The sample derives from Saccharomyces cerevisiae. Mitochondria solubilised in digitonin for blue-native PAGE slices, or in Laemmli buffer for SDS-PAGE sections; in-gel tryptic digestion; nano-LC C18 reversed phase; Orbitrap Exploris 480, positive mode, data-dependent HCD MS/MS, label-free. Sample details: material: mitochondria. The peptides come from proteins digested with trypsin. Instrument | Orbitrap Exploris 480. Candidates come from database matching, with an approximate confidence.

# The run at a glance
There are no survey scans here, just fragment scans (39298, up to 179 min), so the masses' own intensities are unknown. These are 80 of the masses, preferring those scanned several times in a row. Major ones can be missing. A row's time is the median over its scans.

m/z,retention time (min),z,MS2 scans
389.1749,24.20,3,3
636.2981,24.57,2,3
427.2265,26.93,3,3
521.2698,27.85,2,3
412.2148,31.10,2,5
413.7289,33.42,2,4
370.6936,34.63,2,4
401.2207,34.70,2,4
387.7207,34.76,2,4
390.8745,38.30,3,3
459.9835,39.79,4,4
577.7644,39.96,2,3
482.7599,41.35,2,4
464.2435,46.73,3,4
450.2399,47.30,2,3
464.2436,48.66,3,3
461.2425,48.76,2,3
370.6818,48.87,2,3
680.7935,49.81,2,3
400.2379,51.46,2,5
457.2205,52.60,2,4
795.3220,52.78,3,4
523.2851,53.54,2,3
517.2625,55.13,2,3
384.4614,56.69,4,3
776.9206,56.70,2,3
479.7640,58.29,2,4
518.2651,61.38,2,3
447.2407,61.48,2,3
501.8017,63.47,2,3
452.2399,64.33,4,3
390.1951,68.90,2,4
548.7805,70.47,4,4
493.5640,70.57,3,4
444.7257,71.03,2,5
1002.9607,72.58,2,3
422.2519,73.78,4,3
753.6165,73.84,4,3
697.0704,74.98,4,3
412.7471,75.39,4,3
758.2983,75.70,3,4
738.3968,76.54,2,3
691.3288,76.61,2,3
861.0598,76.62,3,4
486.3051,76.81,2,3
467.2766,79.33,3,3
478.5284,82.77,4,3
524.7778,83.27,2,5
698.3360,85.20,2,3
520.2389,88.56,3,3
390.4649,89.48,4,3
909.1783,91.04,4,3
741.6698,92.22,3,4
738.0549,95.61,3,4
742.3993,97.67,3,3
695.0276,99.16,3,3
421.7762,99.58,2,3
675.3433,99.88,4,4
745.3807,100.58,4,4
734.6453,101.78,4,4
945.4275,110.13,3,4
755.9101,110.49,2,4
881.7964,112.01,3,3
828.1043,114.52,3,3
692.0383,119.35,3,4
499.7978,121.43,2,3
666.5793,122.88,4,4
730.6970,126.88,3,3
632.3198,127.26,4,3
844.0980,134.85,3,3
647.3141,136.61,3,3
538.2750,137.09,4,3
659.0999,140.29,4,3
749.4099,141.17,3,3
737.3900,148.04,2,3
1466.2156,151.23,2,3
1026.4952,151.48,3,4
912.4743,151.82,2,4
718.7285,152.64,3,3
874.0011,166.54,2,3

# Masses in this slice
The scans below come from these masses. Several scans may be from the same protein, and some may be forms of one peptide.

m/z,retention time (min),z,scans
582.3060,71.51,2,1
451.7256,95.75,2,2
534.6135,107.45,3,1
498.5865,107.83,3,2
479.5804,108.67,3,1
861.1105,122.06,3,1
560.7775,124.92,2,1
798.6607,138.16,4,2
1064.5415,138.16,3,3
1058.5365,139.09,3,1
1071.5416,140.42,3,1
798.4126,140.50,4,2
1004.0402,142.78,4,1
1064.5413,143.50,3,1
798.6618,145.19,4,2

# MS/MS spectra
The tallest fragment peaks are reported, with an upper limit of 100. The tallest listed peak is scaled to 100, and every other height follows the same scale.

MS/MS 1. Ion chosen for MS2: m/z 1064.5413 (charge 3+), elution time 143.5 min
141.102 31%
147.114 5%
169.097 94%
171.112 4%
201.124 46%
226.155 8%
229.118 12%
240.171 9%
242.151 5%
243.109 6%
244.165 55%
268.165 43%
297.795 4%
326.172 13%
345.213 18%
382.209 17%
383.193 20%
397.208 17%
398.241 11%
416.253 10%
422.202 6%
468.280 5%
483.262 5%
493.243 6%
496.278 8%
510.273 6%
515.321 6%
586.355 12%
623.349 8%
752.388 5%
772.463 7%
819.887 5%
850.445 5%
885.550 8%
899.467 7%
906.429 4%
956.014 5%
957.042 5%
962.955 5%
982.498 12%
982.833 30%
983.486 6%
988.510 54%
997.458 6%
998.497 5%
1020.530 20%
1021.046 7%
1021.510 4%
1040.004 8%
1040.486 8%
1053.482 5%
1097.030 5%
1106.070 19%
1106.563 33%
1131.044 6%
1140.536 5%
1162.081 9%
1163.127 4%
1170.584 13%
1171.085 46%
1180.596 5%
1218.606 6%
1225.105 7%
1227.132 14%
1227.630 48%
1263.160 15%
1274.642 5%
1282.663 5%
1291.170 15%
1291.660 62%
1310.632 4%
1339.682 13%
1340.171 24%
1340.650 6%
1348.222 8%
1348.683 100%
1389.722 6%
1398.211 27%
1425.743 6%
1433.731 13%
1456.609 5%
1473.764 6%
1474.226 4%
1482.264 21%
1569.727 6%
Match: DIPAVNGAIEGDQ(deam)IVYRDYTDISVAVATPK
Confidence in the match: 0.90
Lower-ranked matches: DIPAVN(deam)GAIEGDQIVYRDYTDISVAVATPK 0.05
Positional isomers that this scan does not fully resolve.
Explained peaks, taking the likeliest candidate:
- 141.102: int. PA-CO
- 147.114: y1
- 169.097: int. PA
- 171.112: int. AV
- 201.124: a2
- 226.155: y2-H2O
- 229.118: b2
- 242.151: int. GAI
- 243.109: int. NGA
- 244.165: y2
- 268.165: int. PAV
- 326.172: b3
- 345.213: y3
- 382.209: int. PAVN
- 397.208: b4
- 398.241: y4-H2O
- 416.253: y4
- 468.280: a5
- 496.278: b5
- 515.321: y5
- 586.355: y6
- 772.463: y8
- 885.550: y9
- 899.467: y16²⁺
- 956.014: y17²⁺
- 988.510: y28³⁺
- 1020.530: y18²⁺
- 1106.563: y20²⁺
- 1162.081: y21-H2O²⁺
- 1171.085: y21²⁺
- 1218.606: y22-H2O²⁺
- 1227.630: y22²⁺
- 1263.160: y23²⁺
- 1282.663: y24-H2O²⁺
- 1291.660: y24²⁺
- 1339.682: y25-H2O²⁺
- 1340.171: y25-NH3²⁺
- 1348.683: y25²⁺
- 1389.722: y26-NH3²⁺
- 1398.211: y26²⁺
- 1433.731: y27²⁺
- 1473.764: y28-NH3²⁺
- 1482.264: y28²⁺

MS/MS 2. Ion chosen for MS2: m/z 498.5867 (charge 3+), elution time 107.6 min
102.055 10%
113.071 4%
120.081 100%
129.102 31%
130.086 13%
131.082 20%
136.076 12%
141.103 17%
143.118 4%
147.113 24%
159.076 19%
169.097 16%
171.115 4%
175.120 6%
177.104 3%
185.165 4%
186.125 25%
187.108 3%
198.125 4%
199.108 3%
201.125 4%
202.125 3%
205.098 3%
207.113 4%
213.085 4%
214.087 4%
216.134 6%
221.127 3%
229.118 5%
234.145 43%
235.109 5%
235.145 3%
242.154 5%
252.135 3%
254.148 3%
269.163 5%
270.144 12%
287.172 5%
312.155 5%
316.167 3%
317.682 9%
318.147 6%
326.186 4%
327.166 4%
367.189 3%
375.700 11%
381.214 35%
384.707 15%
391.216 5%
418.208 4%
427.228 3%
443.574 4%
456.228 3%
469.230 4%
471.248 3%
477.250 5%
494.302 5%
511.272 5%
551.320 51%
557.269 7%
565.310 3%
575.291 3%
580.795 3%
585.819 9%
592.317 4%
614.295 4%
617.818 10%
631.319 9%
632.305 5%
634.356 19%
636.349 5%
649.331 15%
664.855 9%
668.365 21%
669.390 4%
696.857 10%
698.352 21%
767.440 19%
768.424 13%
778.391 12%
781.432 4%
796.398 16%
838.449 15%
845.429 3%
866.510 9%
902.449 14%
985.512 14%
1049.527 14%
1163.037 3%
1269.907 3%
Match: TGTK(cam)FGFM(ox)GLFSK
Confidence in the match: 0.90
Lower-ranked matches: none
Explained peaks:
- 120.081: immonium F
- 129.102: y1-H2O
- 130.086: y1-NH3
- 131.082: a2
- 143.118: int. GL-CO
- 147.113: y1
- 159.076: b2
- 171.115: int. GL
- 177.104: int. FG-CO
- 205.098: int. FG
- 207.113: int. FS-CO
- 216.134: y2-H2O
- 234.145: y2
- 235.109: int. FS
- 269.163: int. TK(cam)-H2O
- 287.172: int. TK(cam)
- 316.167: b6-H2O²⁺
- 318.147: int. M(ox)GL
- 381.214: y3
- 427.228: b4-H2O
- 494.302: y4
- 551.320: y5
- 557.269: b10²⁺
- 575.291: b5-NH3
- 585.819: y10-CH4SO²⁺
- 592.317: b5
- 617.818: y10²⁺
- 631.319: b6-H2O
- 632.305: b6-NH3
- 634.356: y6-CH4SO
- 649.331: b6
- 664.855: y12-CH4SO²⁺
- 696.857: y12²⁺
- 698.352: y6
- 778.391: b7-H2O
- 796.398: b7
- 838.449: y8-CH4SO
- 845.429: y7
- 902.449: y8
- 985.512: y9-CH4SO
- 1049.527: y9

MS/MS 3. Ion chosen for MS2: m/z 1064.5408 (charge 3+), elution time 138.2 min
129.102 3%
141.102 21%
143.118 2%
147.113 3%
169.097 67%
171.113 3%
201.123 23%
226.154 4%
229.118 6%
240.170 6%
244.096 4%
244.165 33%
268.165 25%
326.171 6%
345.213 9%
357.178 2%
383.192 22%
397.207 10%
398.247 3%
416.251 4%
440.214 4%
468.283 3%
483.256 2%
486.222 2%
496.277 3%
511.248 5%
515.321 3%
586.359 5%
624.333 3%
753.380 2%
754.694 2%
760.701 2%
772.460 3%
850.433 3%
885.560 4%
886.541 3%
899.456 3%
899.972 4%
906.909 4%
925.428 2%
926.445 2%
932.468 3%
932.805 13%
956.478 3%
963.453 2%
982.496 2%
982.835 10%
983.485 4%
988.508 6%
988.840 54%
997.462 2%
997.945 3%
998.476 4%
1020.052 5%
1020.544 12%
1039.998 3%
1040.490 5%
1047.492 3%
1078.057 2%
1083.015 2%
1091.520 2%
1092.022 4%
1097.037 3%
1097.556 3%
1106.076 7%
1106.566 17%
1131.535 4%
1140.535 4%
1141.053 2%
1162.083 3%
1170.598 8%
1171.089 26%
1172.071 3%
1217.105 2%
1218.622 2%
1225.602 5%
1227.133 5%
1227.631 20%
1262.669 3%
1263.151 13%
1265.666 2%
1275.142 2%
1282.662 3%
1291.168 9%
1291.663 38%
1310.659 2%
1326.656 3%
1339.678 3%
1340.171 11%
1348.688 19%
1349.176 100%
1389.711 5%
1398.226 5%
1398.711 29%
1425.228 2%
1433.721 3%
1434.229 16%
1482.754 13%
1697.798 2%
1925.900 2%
Match: unidentified

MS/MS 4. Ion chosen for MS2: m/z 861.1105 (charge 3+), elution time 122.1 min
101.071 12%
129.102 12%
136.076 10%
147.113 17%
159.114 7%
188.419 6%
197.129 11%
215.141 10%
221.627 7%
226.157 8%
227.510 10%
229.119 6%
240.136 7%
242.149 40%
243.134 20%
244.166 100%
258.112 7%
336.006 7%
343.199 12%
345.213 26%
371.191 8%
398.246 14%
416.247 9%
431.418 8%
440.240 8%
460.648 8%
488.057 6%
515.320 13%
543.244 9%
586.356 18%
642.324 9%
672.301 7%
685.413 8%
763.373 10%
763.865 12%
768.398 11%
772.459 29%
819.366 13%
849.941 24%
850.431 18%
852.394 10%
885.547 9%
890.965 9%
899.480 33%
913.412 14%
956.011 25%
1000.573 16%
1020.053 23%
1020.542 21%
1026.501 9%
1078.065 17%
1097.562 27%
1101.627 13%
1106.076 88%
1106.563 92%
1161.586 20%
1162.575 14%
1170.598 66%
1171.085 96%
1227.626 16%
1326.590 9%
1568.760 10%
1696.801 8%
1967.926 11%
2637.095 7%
Relative to scan 1, this peptide measures about 610.29 Da lighter. Recurring here: scan 1's y3, y4, y5, y6, y8, y9, y16²⁺ and y17²⁺.
Match: GAIEGDQIVYRDYTDISVAVATPK
Confidence in the match: 0.99
Lower-ranked matches: none
Explained peaks:
- 101.071: a2
- 129.102: y1-H2O
- 136.076: immonium Y
- 147.113: y1
- 215.141: int. IE-CO
- 226.157: y2-H2O
- 229.119: int. DI
- 242.149: b3
- 243.134: int. IE
- 244.166: y2
- 343.199: a4
- 345.213: y3
- 371.191: b4
- 398.246: y4-H2O
- 416.247: y4
- 515.320: y5
- 543.244: b6
- 586.356: y6
- 685.413: y7
- 768.398: y14²⁺
- 772.459: y8
- 849.941: y15²⁺
- 885.547: y9
- 890.965: y16-NH3²⁺
- 899.480: y16²⁺
- 956.011: y17²⁺
- 1000.573: y10
- 1020.053: y18²⁺
- 1097.562: y20-NH3²⁺
- 1101.627: y11
- 1106.076: y20²⁺
- 1161.586: y21-H2O²⁺
- 1170.598: y21²⁺
- 1696.801: b15

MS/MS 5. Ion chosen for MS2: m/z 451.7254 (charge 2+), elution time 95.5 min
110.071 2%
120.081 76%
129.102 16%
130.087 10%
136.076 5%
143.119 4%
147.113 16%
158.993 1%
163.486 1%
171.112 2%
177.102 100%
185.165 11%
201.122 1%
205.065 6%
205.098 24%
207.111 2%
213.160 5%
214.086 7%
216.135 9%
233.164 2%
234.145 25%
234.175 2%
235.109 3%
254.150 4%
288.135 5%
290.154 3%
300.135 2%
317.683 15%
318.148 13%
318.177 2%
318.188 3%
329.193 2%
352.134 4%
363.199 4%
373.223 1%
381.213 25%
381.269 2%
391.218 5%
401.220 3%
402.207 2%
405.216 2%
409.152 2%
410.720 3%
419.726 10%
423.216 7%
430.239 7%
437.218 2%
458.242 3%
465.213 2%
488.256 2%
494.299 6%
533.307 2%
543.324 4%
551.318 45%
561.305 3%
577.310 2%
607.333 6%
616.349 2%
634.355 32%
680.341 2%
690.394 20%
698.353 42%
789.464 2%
Relative to scan 2, this peptide measures about 591.30 Da lighter. The peaks in common include that scan's y1, y2, y3, y4, y5 and y6. Shifted by that mass: scan 2's b7 to 205.098 (b2 here).
Match: GFM(ox)GLFSK
Confidence in the match: 0.99
Lower-ranked matches: none
Explained peaks:
- 120.081: immonium F
- 129.102: y1-H2O
- 130.087: y1-NH3
- 143.119: int. GL-CO
- 147.113: y1
- 171.112: int. GL
- 177.102: a2
- 205.065: int. M(ox)G
- 205.098: b2
- 207.111: int. FS-CO
- 216.135: y2-H2O
- 234.145: y2
- 235.109: int. FS
- 288.135: b3-CH4SO
- 318.148: int. M(ox)GL
- 352.134: b3
- 363.199: y3-H2O
- 381.213: y3
- 391.218: y7-CH4SO²⁺
- 405.216: int. GLFS
- 409.152: b4
- 419.726: precursor-CH4SO²⁺
- 423.216: y7²⁺
- 458.242: b5-CH4SO
- 494.299: y4
- 533.307: y5-H2O
- 551.318: y5
- 634.355: y6-CH4SO
- 680.341: y6-H2O
- 698.353: y6

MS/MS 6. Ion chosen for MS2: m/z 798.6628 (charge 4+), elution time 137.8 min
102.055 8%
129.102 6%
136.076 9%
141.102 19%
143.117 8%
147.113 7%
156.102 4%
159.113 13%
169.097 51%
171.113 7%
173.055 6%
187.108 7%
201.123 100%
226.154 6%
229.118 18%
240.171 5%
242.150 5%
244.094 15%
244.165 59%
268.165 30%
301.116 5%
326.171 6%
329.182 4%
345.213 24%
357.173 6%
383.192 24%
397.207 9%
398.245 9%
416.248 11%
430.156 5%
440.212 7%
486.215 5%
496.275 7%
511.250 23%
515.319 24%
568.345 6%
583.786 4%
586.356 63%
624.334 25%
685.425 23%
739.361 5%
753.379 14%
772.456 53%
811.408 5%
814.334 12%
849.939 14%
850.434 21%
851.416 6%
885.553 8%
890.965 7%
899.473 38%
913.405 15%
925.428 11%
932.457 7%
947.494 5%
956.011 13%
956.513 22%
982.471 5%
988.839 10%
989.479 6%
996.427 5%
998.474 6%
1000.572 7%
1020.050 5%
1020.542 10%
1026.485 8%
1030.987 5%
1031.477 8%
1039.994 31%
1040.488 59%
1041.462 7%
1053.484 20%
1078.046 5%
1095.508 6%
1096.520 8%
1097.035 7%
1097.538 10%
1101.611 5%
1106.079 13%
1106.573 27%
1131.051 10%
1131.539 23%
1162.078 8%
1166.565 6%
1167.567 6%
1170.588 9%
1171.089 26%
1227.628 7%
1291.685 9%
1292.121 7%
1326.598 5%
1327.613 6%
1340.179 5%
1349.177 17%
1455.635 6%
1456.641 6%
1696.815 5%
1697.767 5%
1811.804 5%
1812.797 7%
Match: DIPAVNGAIEGDQIVYRDYTDISVAVATPK with an M+1 precursor
Confidence in the match: 0.60
Lower-ranked matches: DIPAVN(deam)GAIEGDQIVYRDYTDISVAVATPK 0.25
Explained peaks, taking the likeliest candidate:
- 102.055: immonium E
- 129.102: y1-H2O
- 136.076: immonium Y
- 141.102: int. PA-CO
- 143.117: int. AV-CO
- 147.113: y1
- 159.113: int. SV-CO
- 169.097: int. PA
- 171.113: int. AV
- 173.055: int. GD
- 187.108: int. SV
- 201.123: a2
- 226.154: y2-H2O
- 229.118: b2
- 242.150: int. QI
- 244.094: int. DQ
- 244.165: y2
- 268.165: int. PAV
- 301.116: int. GDQ
- 326.171: b3
- 345.213: y3
- 397.207: b4
- 416.248: y4
- 430.156: int. EGDQ
- 496.275: b5
- 515.319: y5
- 568.345: y6-H2O
- 586.356: y6
- 624.334: y12-NH3²⁺
- 685.425: y7
- 772.456: y8
- 849.939: y15²⁺
- 850.434: y15²⁺ 13C
- 890.965: y16-NH3²⁺
- 899.473: y16²⁺
- 947.494: y17-NH3²⁺
- 956.011: y17²⁺
- 956.513: y17²⁺ 13C
- 1000.572: y10
- 1020.050: y18²⁺
- 1101.611: y11
- 1162.078: y21-NH3²⁺
- 1170.588: y21²⁺
- 1171.089: y21²⁺ 13C

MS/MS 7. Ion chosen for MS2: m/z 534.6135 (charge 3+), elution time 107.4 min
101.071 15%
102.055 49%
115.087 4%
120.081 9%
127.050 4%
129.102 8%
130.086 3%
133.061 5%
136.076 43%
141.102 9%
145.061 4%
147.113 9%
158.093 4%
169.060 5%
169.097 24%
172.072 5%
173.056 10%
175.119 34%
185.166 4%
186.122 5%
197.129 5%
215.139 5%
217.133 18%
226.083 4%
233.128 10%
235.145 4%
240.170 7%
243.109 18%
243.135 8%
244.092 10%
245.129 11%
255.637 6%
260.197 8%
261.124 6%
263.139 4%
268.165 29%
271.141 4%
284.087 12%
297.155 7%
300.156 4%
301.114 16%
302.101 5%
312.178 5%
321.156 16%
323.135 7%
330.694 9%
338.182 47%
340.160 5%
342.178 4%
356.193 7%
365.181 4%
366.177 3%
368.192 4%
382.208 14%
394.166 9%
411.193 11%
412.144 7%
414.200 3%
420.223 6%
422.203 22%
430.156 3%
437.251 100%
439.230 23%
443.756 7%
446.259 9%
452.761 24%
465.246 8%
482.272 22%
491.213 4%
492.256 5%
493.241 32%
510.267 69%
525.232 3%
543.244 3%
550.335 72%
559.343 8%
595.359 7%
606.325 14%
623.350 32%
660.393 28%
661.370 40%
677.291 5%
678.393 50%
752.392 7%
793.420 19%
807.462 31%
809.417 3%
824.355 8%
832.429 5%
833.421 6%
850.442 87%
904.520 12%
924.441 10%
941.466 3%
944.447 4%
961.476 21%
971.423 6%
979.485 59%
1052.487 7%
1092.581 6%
Match: PAVNGAIEGDQIVYR
Confidence in the match: 0.99
Lower-ranked matches: none
Explained peaks:
- 101.071: immonium Q
- 102.055: immonium E
- 136.076: immonium Y
- 141.102: a2
- 145.061: int. GD-CO
- 158.093: y1-NH3
- 169.097: b2
- 172.072: int. NG
- 173.056: int. GD
- 175.119: y1
- 215.139: int. IE-CO
- 235.145: int. VY-CO
- 240.170: a3
- 243.109: int. NGA
- 243.135: int. IE
- 244.092: int. DQ
- 263.139: int. VY
- 268.165: b3
- 271.141: int. VNG
- 284.087: int. EGD-H2O
- 300.156: int. IEG
- 301.114: int. GDQ
- 302.101: int. EGD
- 321.156: y2-NH3
- 338.182: y2
- 342.178: int. AVNG
- 356.193: int. NGAI
- 365.181: b4-NH3
- 382.208: b4
- 414.200: int. GDQI
- 420.223: y3-NH3
- 422.203: b5-NH3
- 430.156: int. EGDQ
- 437.251: y3
- 439.230: b5
- 482.272: a6
- 492.256: b6-H2O
- 493.241: b6-NH3
- 510.267: b6
- 550.335: y4
- 595.359: a7
- 606.325: b7-NH3
- 623.350: b7
- 661.370: y5-NH3
- 678.393: y5
- 752.392: b8
- 793.420: y6
- 809.417: b9
- 832.429: y7-H2O
- 833.421: y7-NH3
- 850.442: y7
- 924.441: b10
- 961.476: y8-H2O
- 979.485: y8

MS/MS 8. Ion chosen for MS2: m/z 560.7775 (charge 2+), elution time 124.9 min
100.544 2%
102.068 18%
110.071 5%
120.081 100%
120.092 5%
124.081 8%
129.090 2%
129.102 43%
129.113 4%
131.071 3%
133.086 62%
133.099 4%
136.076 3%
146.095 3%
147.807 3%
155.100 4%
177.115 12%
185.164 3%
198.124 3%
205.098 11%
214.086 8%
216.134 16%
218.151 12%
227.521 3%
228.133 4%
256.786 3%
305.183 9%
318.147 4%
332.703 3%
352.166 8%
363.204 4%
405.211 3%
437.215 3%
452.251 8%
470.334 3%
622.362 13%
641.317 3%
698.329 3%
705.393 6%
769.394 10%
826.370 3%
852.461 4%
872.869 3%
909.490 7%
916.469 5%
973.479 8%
Match: FGFM(ox)GLFSKA
Confidence in the match: 0.99
Lower-ranked matches: none
Explained peaks:
- 120.081: immonium F
- 198.124: int. SK-H2O
- 205.098: b2
- 216.134: int. SK
- 218.151: y2
- 305.183: y3
- 318.147: int. M(ox)GL
- 352.166: b3
- 363.204: int. FSK
- 452.251: y4
- 622.362: y6
- 705.393: y7-CH4SO
- 769.394: y7
- 852.461: y8-CH4SO
- 909.490: y9-CH4SO
- 916.469: y8
- 973.479: y9

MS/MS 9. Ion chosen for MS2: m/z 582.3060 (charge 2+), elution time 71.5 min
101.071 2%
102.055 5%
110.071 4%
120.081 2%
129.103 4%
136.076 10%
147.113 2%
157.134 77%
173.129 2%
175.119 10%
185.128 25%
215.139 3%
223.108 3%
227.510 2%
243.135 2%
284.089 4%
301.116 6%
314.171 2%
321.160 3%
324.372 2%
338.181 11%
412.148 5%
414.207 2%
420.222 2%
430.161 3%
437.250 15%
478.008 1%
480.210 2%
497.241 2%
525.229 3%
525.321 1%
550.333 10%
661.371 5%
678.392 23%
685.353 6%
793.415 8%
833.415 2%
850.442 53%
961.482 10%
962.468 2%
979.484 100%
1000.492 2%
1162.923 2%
Compared with scan 7, the neutral mass is about 438.22 Da lighter. Shared peaks include scan 7's y1, y2, y3, y4, y5, y6, y7 and y8. Shifted by that mass: that scan's b7 to 185.128 (b2 here), b8 to 314.171 (b3 here).
Match: AIEGDQIVYR
Confidence in the match: 0.99
Lower-ranked matches: none
Explained peaks:
- 101.071: immonium Q
- 102.055: immonium E
- 136.076: immonium Y
- 157.134: a2
- 175.119: y1
- 185.128: b2
- 215.139: int. IE-CO
- 243.135: int. IE
- 301.116: int. GDQ
- 314.171: b3
- 338.181: y2
- 420.222: y3-NH3
- 437.250: y3
- 550.333: y4
- 661.371: y5-NH3
- 678.392: y5
- 793.415: y6
- 833.415: y7-NH3
- 850.442: y7
- 961.482: y8-H2O
- 979.484: y8

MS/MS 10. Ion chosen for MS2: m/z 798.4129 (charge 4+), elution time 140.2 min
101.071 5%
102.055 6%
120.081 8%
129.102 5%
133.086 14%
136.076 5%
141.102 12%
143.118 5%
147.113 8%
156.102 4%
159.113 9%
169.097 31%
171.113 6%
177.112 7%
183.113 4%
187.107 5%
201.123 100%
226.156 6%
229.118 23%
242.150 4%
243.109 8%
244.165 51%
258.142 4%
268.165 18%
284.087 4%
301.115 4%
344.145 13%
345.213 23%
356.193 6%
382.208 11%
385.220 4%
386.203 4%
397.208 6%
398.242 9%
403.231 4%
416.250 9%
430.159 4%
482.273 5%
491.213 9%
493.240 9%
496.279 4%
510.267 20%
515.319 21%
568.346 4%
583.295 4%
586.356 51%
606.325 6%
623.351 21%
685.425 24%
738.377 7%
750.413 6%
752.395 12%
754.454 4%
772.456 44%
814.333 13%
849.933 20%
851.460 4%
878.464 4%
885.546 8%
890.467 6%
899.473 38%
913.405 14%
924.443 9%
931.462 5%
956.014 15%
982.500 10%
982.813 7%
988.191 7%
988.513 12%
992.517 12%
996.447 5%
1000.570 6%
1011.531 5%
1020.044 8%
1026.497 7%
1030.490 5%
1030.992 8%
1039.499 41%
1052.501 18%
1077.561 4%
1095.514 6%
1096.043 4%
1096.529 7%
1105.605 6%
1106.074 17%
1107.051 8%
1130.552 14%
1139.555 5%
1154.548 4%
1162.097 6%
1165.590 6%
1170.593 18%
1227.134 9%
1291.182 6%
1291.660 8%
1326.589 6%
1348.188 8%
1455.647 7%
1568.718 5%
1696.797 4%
Against scan 1, the neutral mass is about 0.98 Da lighter. The peaks in common include scan 1's y3, y4, y5, y6, y8, y9, y16²⁺ and y17²⁺. Moved by the same mass, divided by the ion's charge: that scan's y18²⁺ to 1020.044, y20²⁺ to 1106.074, y21²⁺ to 1170.593, y22²⁺ to 1227.134, y25²⁺ to 1348.188.
Match: DIPAVNGAIEGDQIVYRDYTDISVAVATPK
Confidence in the match: 0.99
Lower-ranked matches: none
Explained peaks:
- 101.071: immonium Q
- 102.055: immonium E
- 129.102: y1-H2O
- 136.076: immonium Y
- 141.102: int. PA-CO
- 143.118: int. AV-CO
- 147.113: y1
- 159.113: int. SV-CO
- 169.097: int. PA
- 171.113: int. AV
- 187.107: int. SV
- 201.123: a2
- 226.156: y2-H2O
- 229.118: b2
- 242.150: int. QI
- 243.109: int. NGA
- 244.165: y2
- 268.165: int. PAV
- 301.115: int. GDQ
- 345.213: y3
- 356.193: int. NGAI
- 382.208: int. PAVN
- 397.208: b4
- 398.242: y4-H2O
- 416.250: y4
- 430.159: int. EGDQ
- 496.279: b5
- 510.267: int. PAVNGA
- 515.319: y5
- 568.346: y6-H2O
- 586.356: y6
- 685.425: y7
- 738.377: b8
- 754.454: y8-H2O
- 772.456: y8
- 849.933: y15²⁺
- 851.460: b9
- 885.546: y9
- 890.467: y16-H2O²⁺
- 899.473: y16²⁺
- 956.014: y17²⁺
- 1000.570: y10
- 1011.531: y18-NH3²⁺
- 1020.044: y18²⁺
- 1077.561: y19²⁺
- 1096.043: b20²⁺
- 1106.074: y20²⁺
- 1170.593: y21²⁺
- 1227.134: y22²⁺
- 1348.188: y25²⁺

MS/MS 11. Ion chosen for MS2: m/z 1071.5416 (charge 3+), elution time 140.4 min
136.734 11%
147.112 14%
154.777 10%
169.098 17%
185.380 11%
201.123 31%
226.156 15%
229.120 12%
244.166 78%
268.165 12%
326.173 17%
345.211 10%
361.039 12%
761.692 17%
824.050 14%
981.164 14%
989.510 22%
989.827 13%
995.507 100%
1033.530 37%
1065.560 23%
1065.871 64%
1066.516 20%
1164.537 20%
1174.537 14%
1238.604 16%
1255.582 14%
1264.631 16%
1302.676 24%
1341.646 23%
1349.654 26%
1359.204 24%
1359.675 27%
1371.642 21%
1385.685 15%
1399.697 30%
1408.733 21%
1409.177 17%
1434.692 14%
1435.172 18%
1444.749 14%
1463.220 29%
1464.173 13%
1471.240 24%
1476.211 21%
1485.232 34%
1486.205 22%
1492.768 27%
Match: DIPAVNGAIEGDQIVYRDYTDISVAVATPK and a sodium ion in place of a proton (+21.982 Da), position not fixed by the fragments
Confidence in the match: 0.40
Lower-ranked matches: none
Explained peaks:
- 147.112: y1
- 169.098: int. PA
- 201.123: a2
- 226.156: y2-H2O
- 229.120: b2
- 244.166: y2
- 268.165: int. PAV
- 326.173: b3
- 345.211: y3
- 995.507: y28³⁺
- 1065.871: precursor-NH3³⁺
- 1164.537: b21²⁺
- 1255.582: b23-H2O²⁺
- 1264.631: y23-H2O²⁺
- 1349.654: b25²⁺
- 1399.697: y26-H2O²⁺
- 1408.733: y26²⁺
- 1434.692: b27²⁺
- 1476.211: b28-H2O²⁺
- 1485.232: b28²⁺
- 1492.768: b15

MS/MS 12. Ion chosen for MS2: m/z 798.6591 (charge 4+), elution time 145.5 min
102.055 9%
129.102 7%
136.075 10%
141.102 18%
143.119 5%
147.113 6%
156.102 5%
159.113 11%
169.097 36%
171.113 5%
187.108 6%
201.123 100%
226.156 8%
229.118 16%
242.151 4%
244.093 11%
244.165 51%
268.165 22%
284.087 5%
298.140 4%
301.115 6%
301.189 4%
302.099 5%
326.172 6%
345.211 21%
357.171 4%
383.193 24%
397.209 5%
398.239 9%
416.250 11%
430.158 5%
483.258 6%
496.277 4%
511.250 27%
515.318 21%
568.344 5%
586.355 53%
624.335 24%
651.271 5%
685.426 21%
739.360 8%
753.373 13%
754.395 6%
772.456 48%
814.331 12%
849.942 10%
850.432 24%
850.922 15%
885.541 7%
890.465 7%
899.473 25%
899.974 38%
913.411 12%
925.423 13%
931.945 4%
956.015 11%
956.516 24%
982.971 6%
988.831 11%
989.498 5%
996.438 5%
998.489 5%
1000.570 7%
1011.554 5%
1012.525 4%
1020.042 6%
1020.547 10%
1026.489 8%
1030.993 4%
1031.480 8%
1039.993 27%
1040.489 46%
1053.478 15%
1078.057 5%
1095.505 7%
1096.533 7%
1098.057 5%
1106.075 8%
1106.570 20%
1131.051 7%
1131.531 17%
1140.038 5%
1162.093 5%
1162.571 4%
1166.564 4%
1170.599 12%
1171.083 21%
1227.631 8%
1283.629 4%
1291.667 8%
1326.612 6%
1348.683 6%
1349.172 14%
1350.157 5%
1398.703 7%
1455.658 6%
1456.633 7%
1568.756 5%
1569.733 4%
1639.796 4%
Same neutral mass as scan 1, in a different charge state, but 2 min later. Recurring here: that scan's y16²⁺, y17²⁺, y18²⁺, y20²⁺, y21²⁺, y22²⁺, y24²⁺ and y25²⁺.
Match: DIPAVNGAIEGDQ(deam)IVYRDYTDISVAVATPK
Confidence in the match: 0.55
Lower-ranked matches: DIPAVN(deam)GAIEGDQIVYRDYTDISVAVATPK 0.35
Positional isomers that this scan does not fully resolve.
Explained peaks, taking the likeliest candidate:
- 102.055: immonium E
- 129.102: y1-H2O
- 136.075: immonium Y
- 141.102: int. PA-CO
- 143.119: int. AV-CO
- 147.113: y1
- 159.113: int. SV-CO
- 169.097: int. PA
- 171.113: int. AV
- 187.108: int. SV
- 201.123: a2
- 226.156: y2-H2O
- 229.118: b2
- 242.151: int. GAI
- 244.165: y2
- 268.165: int. PAV
- 284.087: int. EGD-H2O
- 302.099: int. EGD
- 326.172: b3
- 345.211: y3
- 397.209: b4
- 398.239: y4-H2O
- 416.250: y4
- 496.277: b5
- 515.318: y5
- 568.344: y6-H2O
- 586.355: y6
- 624.335: y12-NH3²⁺
- 685.426: y7
- 772.456: y8
- 849.942: y15²⁺
- 885.541: y9
- 890.465: y16-H2O²⁺
- 899.473: y16²⁺
- 899.974: y16²⁺ 13C
- 956.015: y17²⁺
- 956.516: y17²⁺ 13C
- 1000.570: y10
- 1020.547: y18²⁺
- 1078.057: y19²⁺
- 1096.533: b20²⁺
- 1098.057: y20-NH3²⁺
- 1106.570: y20²⁺
- 1162.093: y21-H2O²⁺
- 1162.571: y21-NH3²⁺
- 1171.083: y21²⁺
- 1227.631: y22²⁺
- 1291.667: y24²⁺
- 1348.683: y25²⁺
- 1639.796: b16-NH3

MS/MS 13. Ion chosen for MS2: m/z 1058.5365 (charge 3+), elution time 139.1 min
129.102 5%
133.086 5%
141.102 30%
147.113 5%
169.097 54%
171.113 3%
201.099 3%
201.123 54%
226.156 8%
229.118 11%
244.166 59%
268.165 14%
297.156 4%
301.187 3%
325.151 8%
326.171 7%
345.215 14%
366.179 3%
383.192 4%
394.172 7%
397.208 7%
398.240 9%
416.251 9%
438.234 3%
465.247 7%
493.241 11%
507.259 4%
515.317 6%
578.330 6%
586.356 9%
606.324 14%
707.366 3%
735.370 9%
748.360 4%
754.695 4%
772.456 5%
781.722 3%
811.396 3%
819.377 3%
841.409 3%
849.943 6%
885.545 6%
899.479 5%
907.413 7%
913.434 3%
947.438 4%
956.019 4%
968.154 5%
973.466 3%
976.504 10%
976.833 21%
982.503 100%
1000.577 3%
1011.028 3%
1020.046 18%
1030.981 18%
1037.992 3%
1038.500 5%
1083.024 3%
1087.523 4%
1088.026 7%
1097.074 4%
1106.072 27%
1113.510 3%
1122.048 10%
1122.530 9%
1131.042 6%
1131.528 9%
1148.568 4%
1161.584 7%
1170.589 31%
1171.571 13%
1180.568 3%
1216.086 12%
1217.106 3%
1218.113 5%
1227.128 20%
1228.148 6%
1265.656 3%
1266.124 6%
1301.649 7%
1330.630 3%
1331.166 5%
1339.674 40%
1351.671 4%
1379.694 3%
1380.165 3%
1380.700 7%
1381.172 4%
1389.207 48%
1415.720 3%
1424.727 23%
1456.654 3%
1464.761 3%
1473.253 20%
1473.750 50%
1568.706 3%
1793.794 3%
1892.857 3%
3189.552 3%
Relative to scan 10, the neutral mass is about 17.03 Da lighter. The peaks in common include that scan's y10, y15²⁺, y16²⁺, y17²⁺, y18²⁺, y20²⁺, y21²⁺ and y22²⁺. Moved by the same mass, divided by the ion's charge: scan 10's b20²⁺ to 1087.523, y25²⁺ to 1339.674.
Match: DIPAVN(-nh3)GAIEGDQIVYRDYTDISVAVATPK
Confidence in the match: 0.70
Lower-ranked matches: none
Explained peaks:
- 129.102: y1-H2O
- 141.102: int. PA-CO
- 147.113: y1
- 169.097: int. PA
- 171.113: int. AV
- 201.123: a2
- 226.156: y2-H2O
- 229.118: b2
- 244.166: y2
- 268.165: int. PAV
- 325.151: int. AVN(-nh3)G
- 326.171: b3
- 345.215: y3
- 397.208: b4
- 398.240: y4-H2O
- 416.251: y4
- 493.241: int. PAVN(-nh3)GA
- 515.317: y5
- 586.356: y6
- 772.456: y8
- 849.943: y15²⁺
- 885.545: y9
- 899.479: y16²⁺
- 956.019: y17²⁺
- 982.503: y28³⁺
- 1000.577: y10
- 1011.028: y18-H2O²⁺
- 1020.046: y18²⁺
- 1087.523: b20²⁺
- 1088.026: b20²⁺ 13C
- 1097.074: y20-H2O²⁺
- 1106.072: y20²⁺
- 1161.584: y21-H2O²⁺
- 1170.589: y21²⁺
- 1218.113: y22-H2O²⁺
- 1227.128: y22²⁺
- 1331.166: y25-NH3²⁺
- 1339.674: y25²⁺
- 1379.694: y13
- 1380.700: y26-NH3²⁺
- 1389.207: y26²⁺
- 1415.720: y27-H2O²⁺
- 1424.727: y27²⁺
- 1473.253: y28²⁺
- 1473.750: y28²⁺ 13C

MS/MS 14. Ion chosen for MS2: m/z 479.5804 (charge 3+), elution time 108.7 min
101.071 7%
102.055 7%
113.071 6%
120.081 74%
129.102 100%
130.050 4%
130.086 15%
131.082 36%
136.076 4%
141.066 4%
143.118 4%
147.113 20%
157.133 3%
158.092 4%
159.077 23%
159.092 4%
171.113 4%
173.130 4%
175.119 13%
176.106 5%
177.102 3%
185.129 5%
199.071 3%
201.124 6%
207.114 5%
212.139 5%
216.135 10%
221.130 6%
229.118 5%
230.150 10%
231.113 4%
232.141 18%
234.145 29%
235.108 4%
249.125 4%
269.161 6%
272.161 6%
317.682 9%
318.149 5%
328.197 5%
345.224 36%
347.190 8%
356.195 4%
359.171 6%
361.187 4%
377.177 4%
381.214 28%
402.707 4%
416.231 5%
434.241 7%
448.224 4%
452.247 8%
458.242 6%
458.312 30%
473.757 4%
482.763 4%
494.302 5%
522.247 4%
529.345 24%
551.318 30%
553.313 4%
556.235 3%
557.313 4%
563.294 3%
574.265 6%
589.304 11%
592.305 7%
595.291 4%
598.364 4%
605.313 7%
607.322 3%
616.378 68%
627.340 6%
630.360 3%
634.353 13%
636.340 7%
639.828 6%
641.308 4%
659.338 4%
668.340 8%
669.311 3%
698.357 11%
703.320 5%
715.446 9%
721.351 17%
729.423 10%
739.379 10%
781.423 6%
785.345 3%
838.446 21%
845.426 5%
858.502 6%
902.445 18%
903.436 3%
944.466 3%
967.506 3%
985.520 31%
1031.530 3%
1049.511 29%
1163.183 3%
Against scan 2, the neutral mass is about 57.02 Da lighter. Recurring here: scan 2's y2, y3, y4, y5, y6, y7, y8 and y9. Shifted by that mass, divided by the ion's charge: scan 2's b6 to 592.305, b7 to 739.379, y10²⁺ to 589.304, y12²⁺ to 668.340.
Match: TGTKFGFM(ox)GLFSK
Confidence in the match: 0.99
Lower-ranked matches: none
Explained peaks:
- 120.081: immonium F
- 129.102: y1-H2O
- 130.086: y1-NH3
- 131.082: a2
- 141.066: b2-H2O
- 147.113: y1
- 159.077: b2
- 216.135: y2-H2O
- 234.145: y2
- 318.149: int. M(ox)GL
- 361.187: b7-H2O²⁺
- 381.214: y3
- 434.241: int. GTKF
- 494.302: y4
- 551.318: y5
- 589.304: y10²⁺
- 592.305: b6
- 634.353: y6-CH4SO
- 636.340: y12-CH4SO²⁺
- 639.828: y11²⁺
- 659.338: y12-H2O²⁺
- 668.340: y12²⁺
- 698.357: y6
- 739.379: b7
- 781.423: y7-CH4SO
- 838.446: y8-CH4SO
- 845.426: y7
- 902.445: y8
- 985.520: y9-CH4SO
- 1049.511: y9

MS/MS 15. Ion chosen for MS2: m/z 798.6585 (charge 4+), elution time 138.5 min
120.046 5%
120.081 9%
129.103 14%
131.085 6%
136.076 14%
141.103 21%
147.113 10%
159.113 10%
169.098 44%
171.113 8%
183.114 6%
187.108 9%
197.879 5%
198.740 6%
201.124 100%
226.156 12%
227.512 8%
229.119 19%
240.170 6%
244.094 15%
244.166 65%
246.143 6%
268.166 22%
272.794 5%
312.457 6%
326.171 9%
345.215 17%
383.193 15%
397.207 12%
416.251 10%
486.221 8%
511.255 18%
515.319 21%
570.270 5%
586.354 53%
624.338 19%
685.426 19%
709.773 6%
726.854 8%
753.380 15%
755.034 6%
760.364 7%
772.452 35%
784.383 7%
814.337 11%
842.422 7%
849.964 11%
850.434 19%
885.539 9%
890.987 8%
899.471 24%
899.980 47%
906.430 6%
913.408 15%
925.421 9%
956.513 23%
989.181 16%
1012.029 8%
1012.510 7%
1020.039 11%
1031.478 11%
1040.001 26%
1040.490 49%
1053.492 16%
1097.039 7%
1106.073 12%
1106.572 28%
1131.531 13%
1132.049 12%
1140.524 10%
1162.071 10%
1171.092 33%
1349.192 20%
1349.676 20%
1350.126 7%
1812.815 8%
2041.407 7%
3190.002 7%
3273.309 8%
Same neutral mass as scan 1, at another charge, but 5 min earlier. A modification may sit on another residue here, which would move the fragments between the two sites. The peaks in common include scan 1's y2, y3, y4, y5, y6, y8, y9 and y16²⁺.
Match: DIPAVN(deam)GAIEGDQIVYRDYTDISVAVATPK
Confidence in the match: 0.70
Lower-ranked matches: DIPAVNGAIEGDQ(deam)IVYRDYTDISVAVATPK 0.10
Positional isomers that this scan does not fully resolve.
Explained peaks, taking the likeliest candidate:
- 129.103: y1-H2O
- 136.076: immonium Y
- 147.113: y1
- 201.124: a2
- 226.156: y2-H2O
- 229.119: b2
- 244.094: int. N(deam)GA
- 244.166: y2
- 268.166: int. PAV
- 326.171: b3
- 345.215: y3
- 383.193: int. PAVN(deam)
- 397.207: b4
- 416.251: y4
- 511.255: int. PAVN(deam)GA
- 515.319: y5
- 586.354: y6
- 624.338: y12-NH3²⁺
- 685.426: y7
- 772.452: y8
- 885.539: y9
- 899.471: y16²⁺
- 899.980: y16²⁺ 13C
- 1020.039: y18²⁺
- 1106.073: y20²⁺
- 1106.572: y20²⁺ 13C
- 1162.071: y21-NH3²⁺

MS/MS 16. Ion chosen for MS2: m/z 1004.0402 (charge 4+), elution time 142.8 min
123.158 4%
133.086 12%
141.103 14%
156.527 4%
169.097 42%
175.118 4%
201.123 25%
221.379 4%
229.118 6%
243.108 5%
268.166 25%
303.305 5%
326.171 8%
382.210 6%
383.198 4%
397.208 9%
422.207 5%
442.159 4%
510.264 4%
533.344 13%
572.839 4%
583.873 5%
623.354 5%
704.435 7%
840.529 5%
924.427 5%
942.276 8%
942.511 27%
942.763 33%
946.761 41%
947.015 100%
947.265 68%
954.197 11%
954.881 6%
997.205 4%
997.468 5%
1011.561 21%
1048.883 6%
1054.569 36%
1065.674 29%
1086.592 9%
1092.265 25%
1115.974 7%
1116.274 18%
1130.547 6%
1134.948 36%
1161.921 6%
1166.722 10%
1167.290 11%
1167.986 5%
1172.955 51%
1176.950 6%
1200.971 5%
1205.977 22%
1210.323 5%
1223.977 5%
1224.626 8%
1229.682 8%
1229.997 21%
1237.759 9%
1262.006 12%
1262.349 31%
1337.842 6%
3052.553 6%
Match: DIPAVNGAIEGDQIVYRDYTDISVAVATPKGLVTPVVR with an M+1 precursor
Confidence in the match: 0.75
Lower-ranked matches: DIPAVN(deam)GAIEGDQIVYRDYTDISVAVATPKGLVTPVVR 0.15
Deamidation and a 13C precursor both add about 1 Da.
Explained peaks, taking the likeliest candidate:
- 175.118: y1
- 201.123: a2
- 229.118: b2
- 243.108: int. NGA
- 268.166: int. PAV
- 326.171: b3
- 382.210: int. PAVN
- 397.208: b4
- 510.264: int. PAVNGA
- 533.344: y10²⁺
- 583.873: y11²⁺
- 704.435: y14²⁺
- 840.529: y8
- 946.761: y36⁴⁺
- 947.015: y36⁴⁺ 13C
- 947.265: y36⁴⁺ 13C2
- 954.197: y26³⁺
- 1011.561: y28³⁺
- 1054.569: y29³⁺
- 1065.674: y10
- 1092.265: y30³⁺
- 1134.948: y32³⁺
- 1166.722: y11
- 1172.955: y33³⁺
- 1205.977: y34³⁺
- 1229.682: y35³⁺
- 1237.759: y12
- 1262.006: y36³⁺
- 1262.349: y36³⁺ 13C

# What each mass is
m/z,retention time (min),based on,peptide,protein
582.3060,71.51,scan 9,AIEGDQIVYR,KGD2
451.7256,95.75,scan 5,GFM(ox)GLFSK,KGD2
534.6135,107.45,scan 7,PAVNGAIEGDQIVYR,KGD2
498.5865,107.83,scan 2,TGTK(cam)FGFM(ox)GLFSK,KGD2
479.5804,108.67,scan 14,TGTKFGFM(ox)GLFSK,KGD2
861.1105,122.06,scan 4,GAIEGDQIVYRDYTDISVAVATPK,KGD2
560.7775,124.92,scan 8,FGFM(ox)GLFSKA,KGD2
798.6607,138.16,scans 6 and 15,DIPAVN(deam)GAIEGDQIVYRDYTDISVAVATPK (uncertain),"KGD2, if the peptide is right"
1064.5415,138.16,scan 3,unlabelled,-
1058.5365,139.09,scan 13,DIPAVN(-nh3)GAIEGDQIVYRDYTDISVAVATPK (uncertain),"KGD2, if the peptide is right"
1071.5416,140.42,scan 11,DIPAVNGAIEGDQIVYRDYTDISVAVATPK with a sodium ion in place of a proton (+21.982 Da) (unlocalised) (only a guess),"KGD2, if the peptide is right"
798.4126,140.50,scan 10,DIPAVNGAIEGDQIVYRDYTDISVAVATPK,KGD2
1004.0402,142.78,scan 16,DIPAVNGAIEGDQIVYRDYTDISVAVATPKGLVTPVVR with an M+1 precursor (uncertain),KGD2
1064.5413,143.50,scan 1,DIPAVNGAIEGDQ(deam)IVYRDYTDISVAVATPK (site uncertain),KGD2
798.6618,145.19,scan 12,DIPAVNGAIEGDQ(deam)IVYRDYTDISVAVATPK (site uncertain),KGD2

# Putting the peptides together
- Scans 1, 2, 4, 5, 6, 7, 8, 9, 10, 12, 14 and 16: 8 peptides of Dihydrolipoyllysine-residue succinyltransferase component of 2-oxoglutarate dehydrogenase complex, mitochondrial (KGD2, P19262). These scans cover residues 287-300 and 307-344 of its 463 residues. Scans 11, 13 and 15 may belong here too.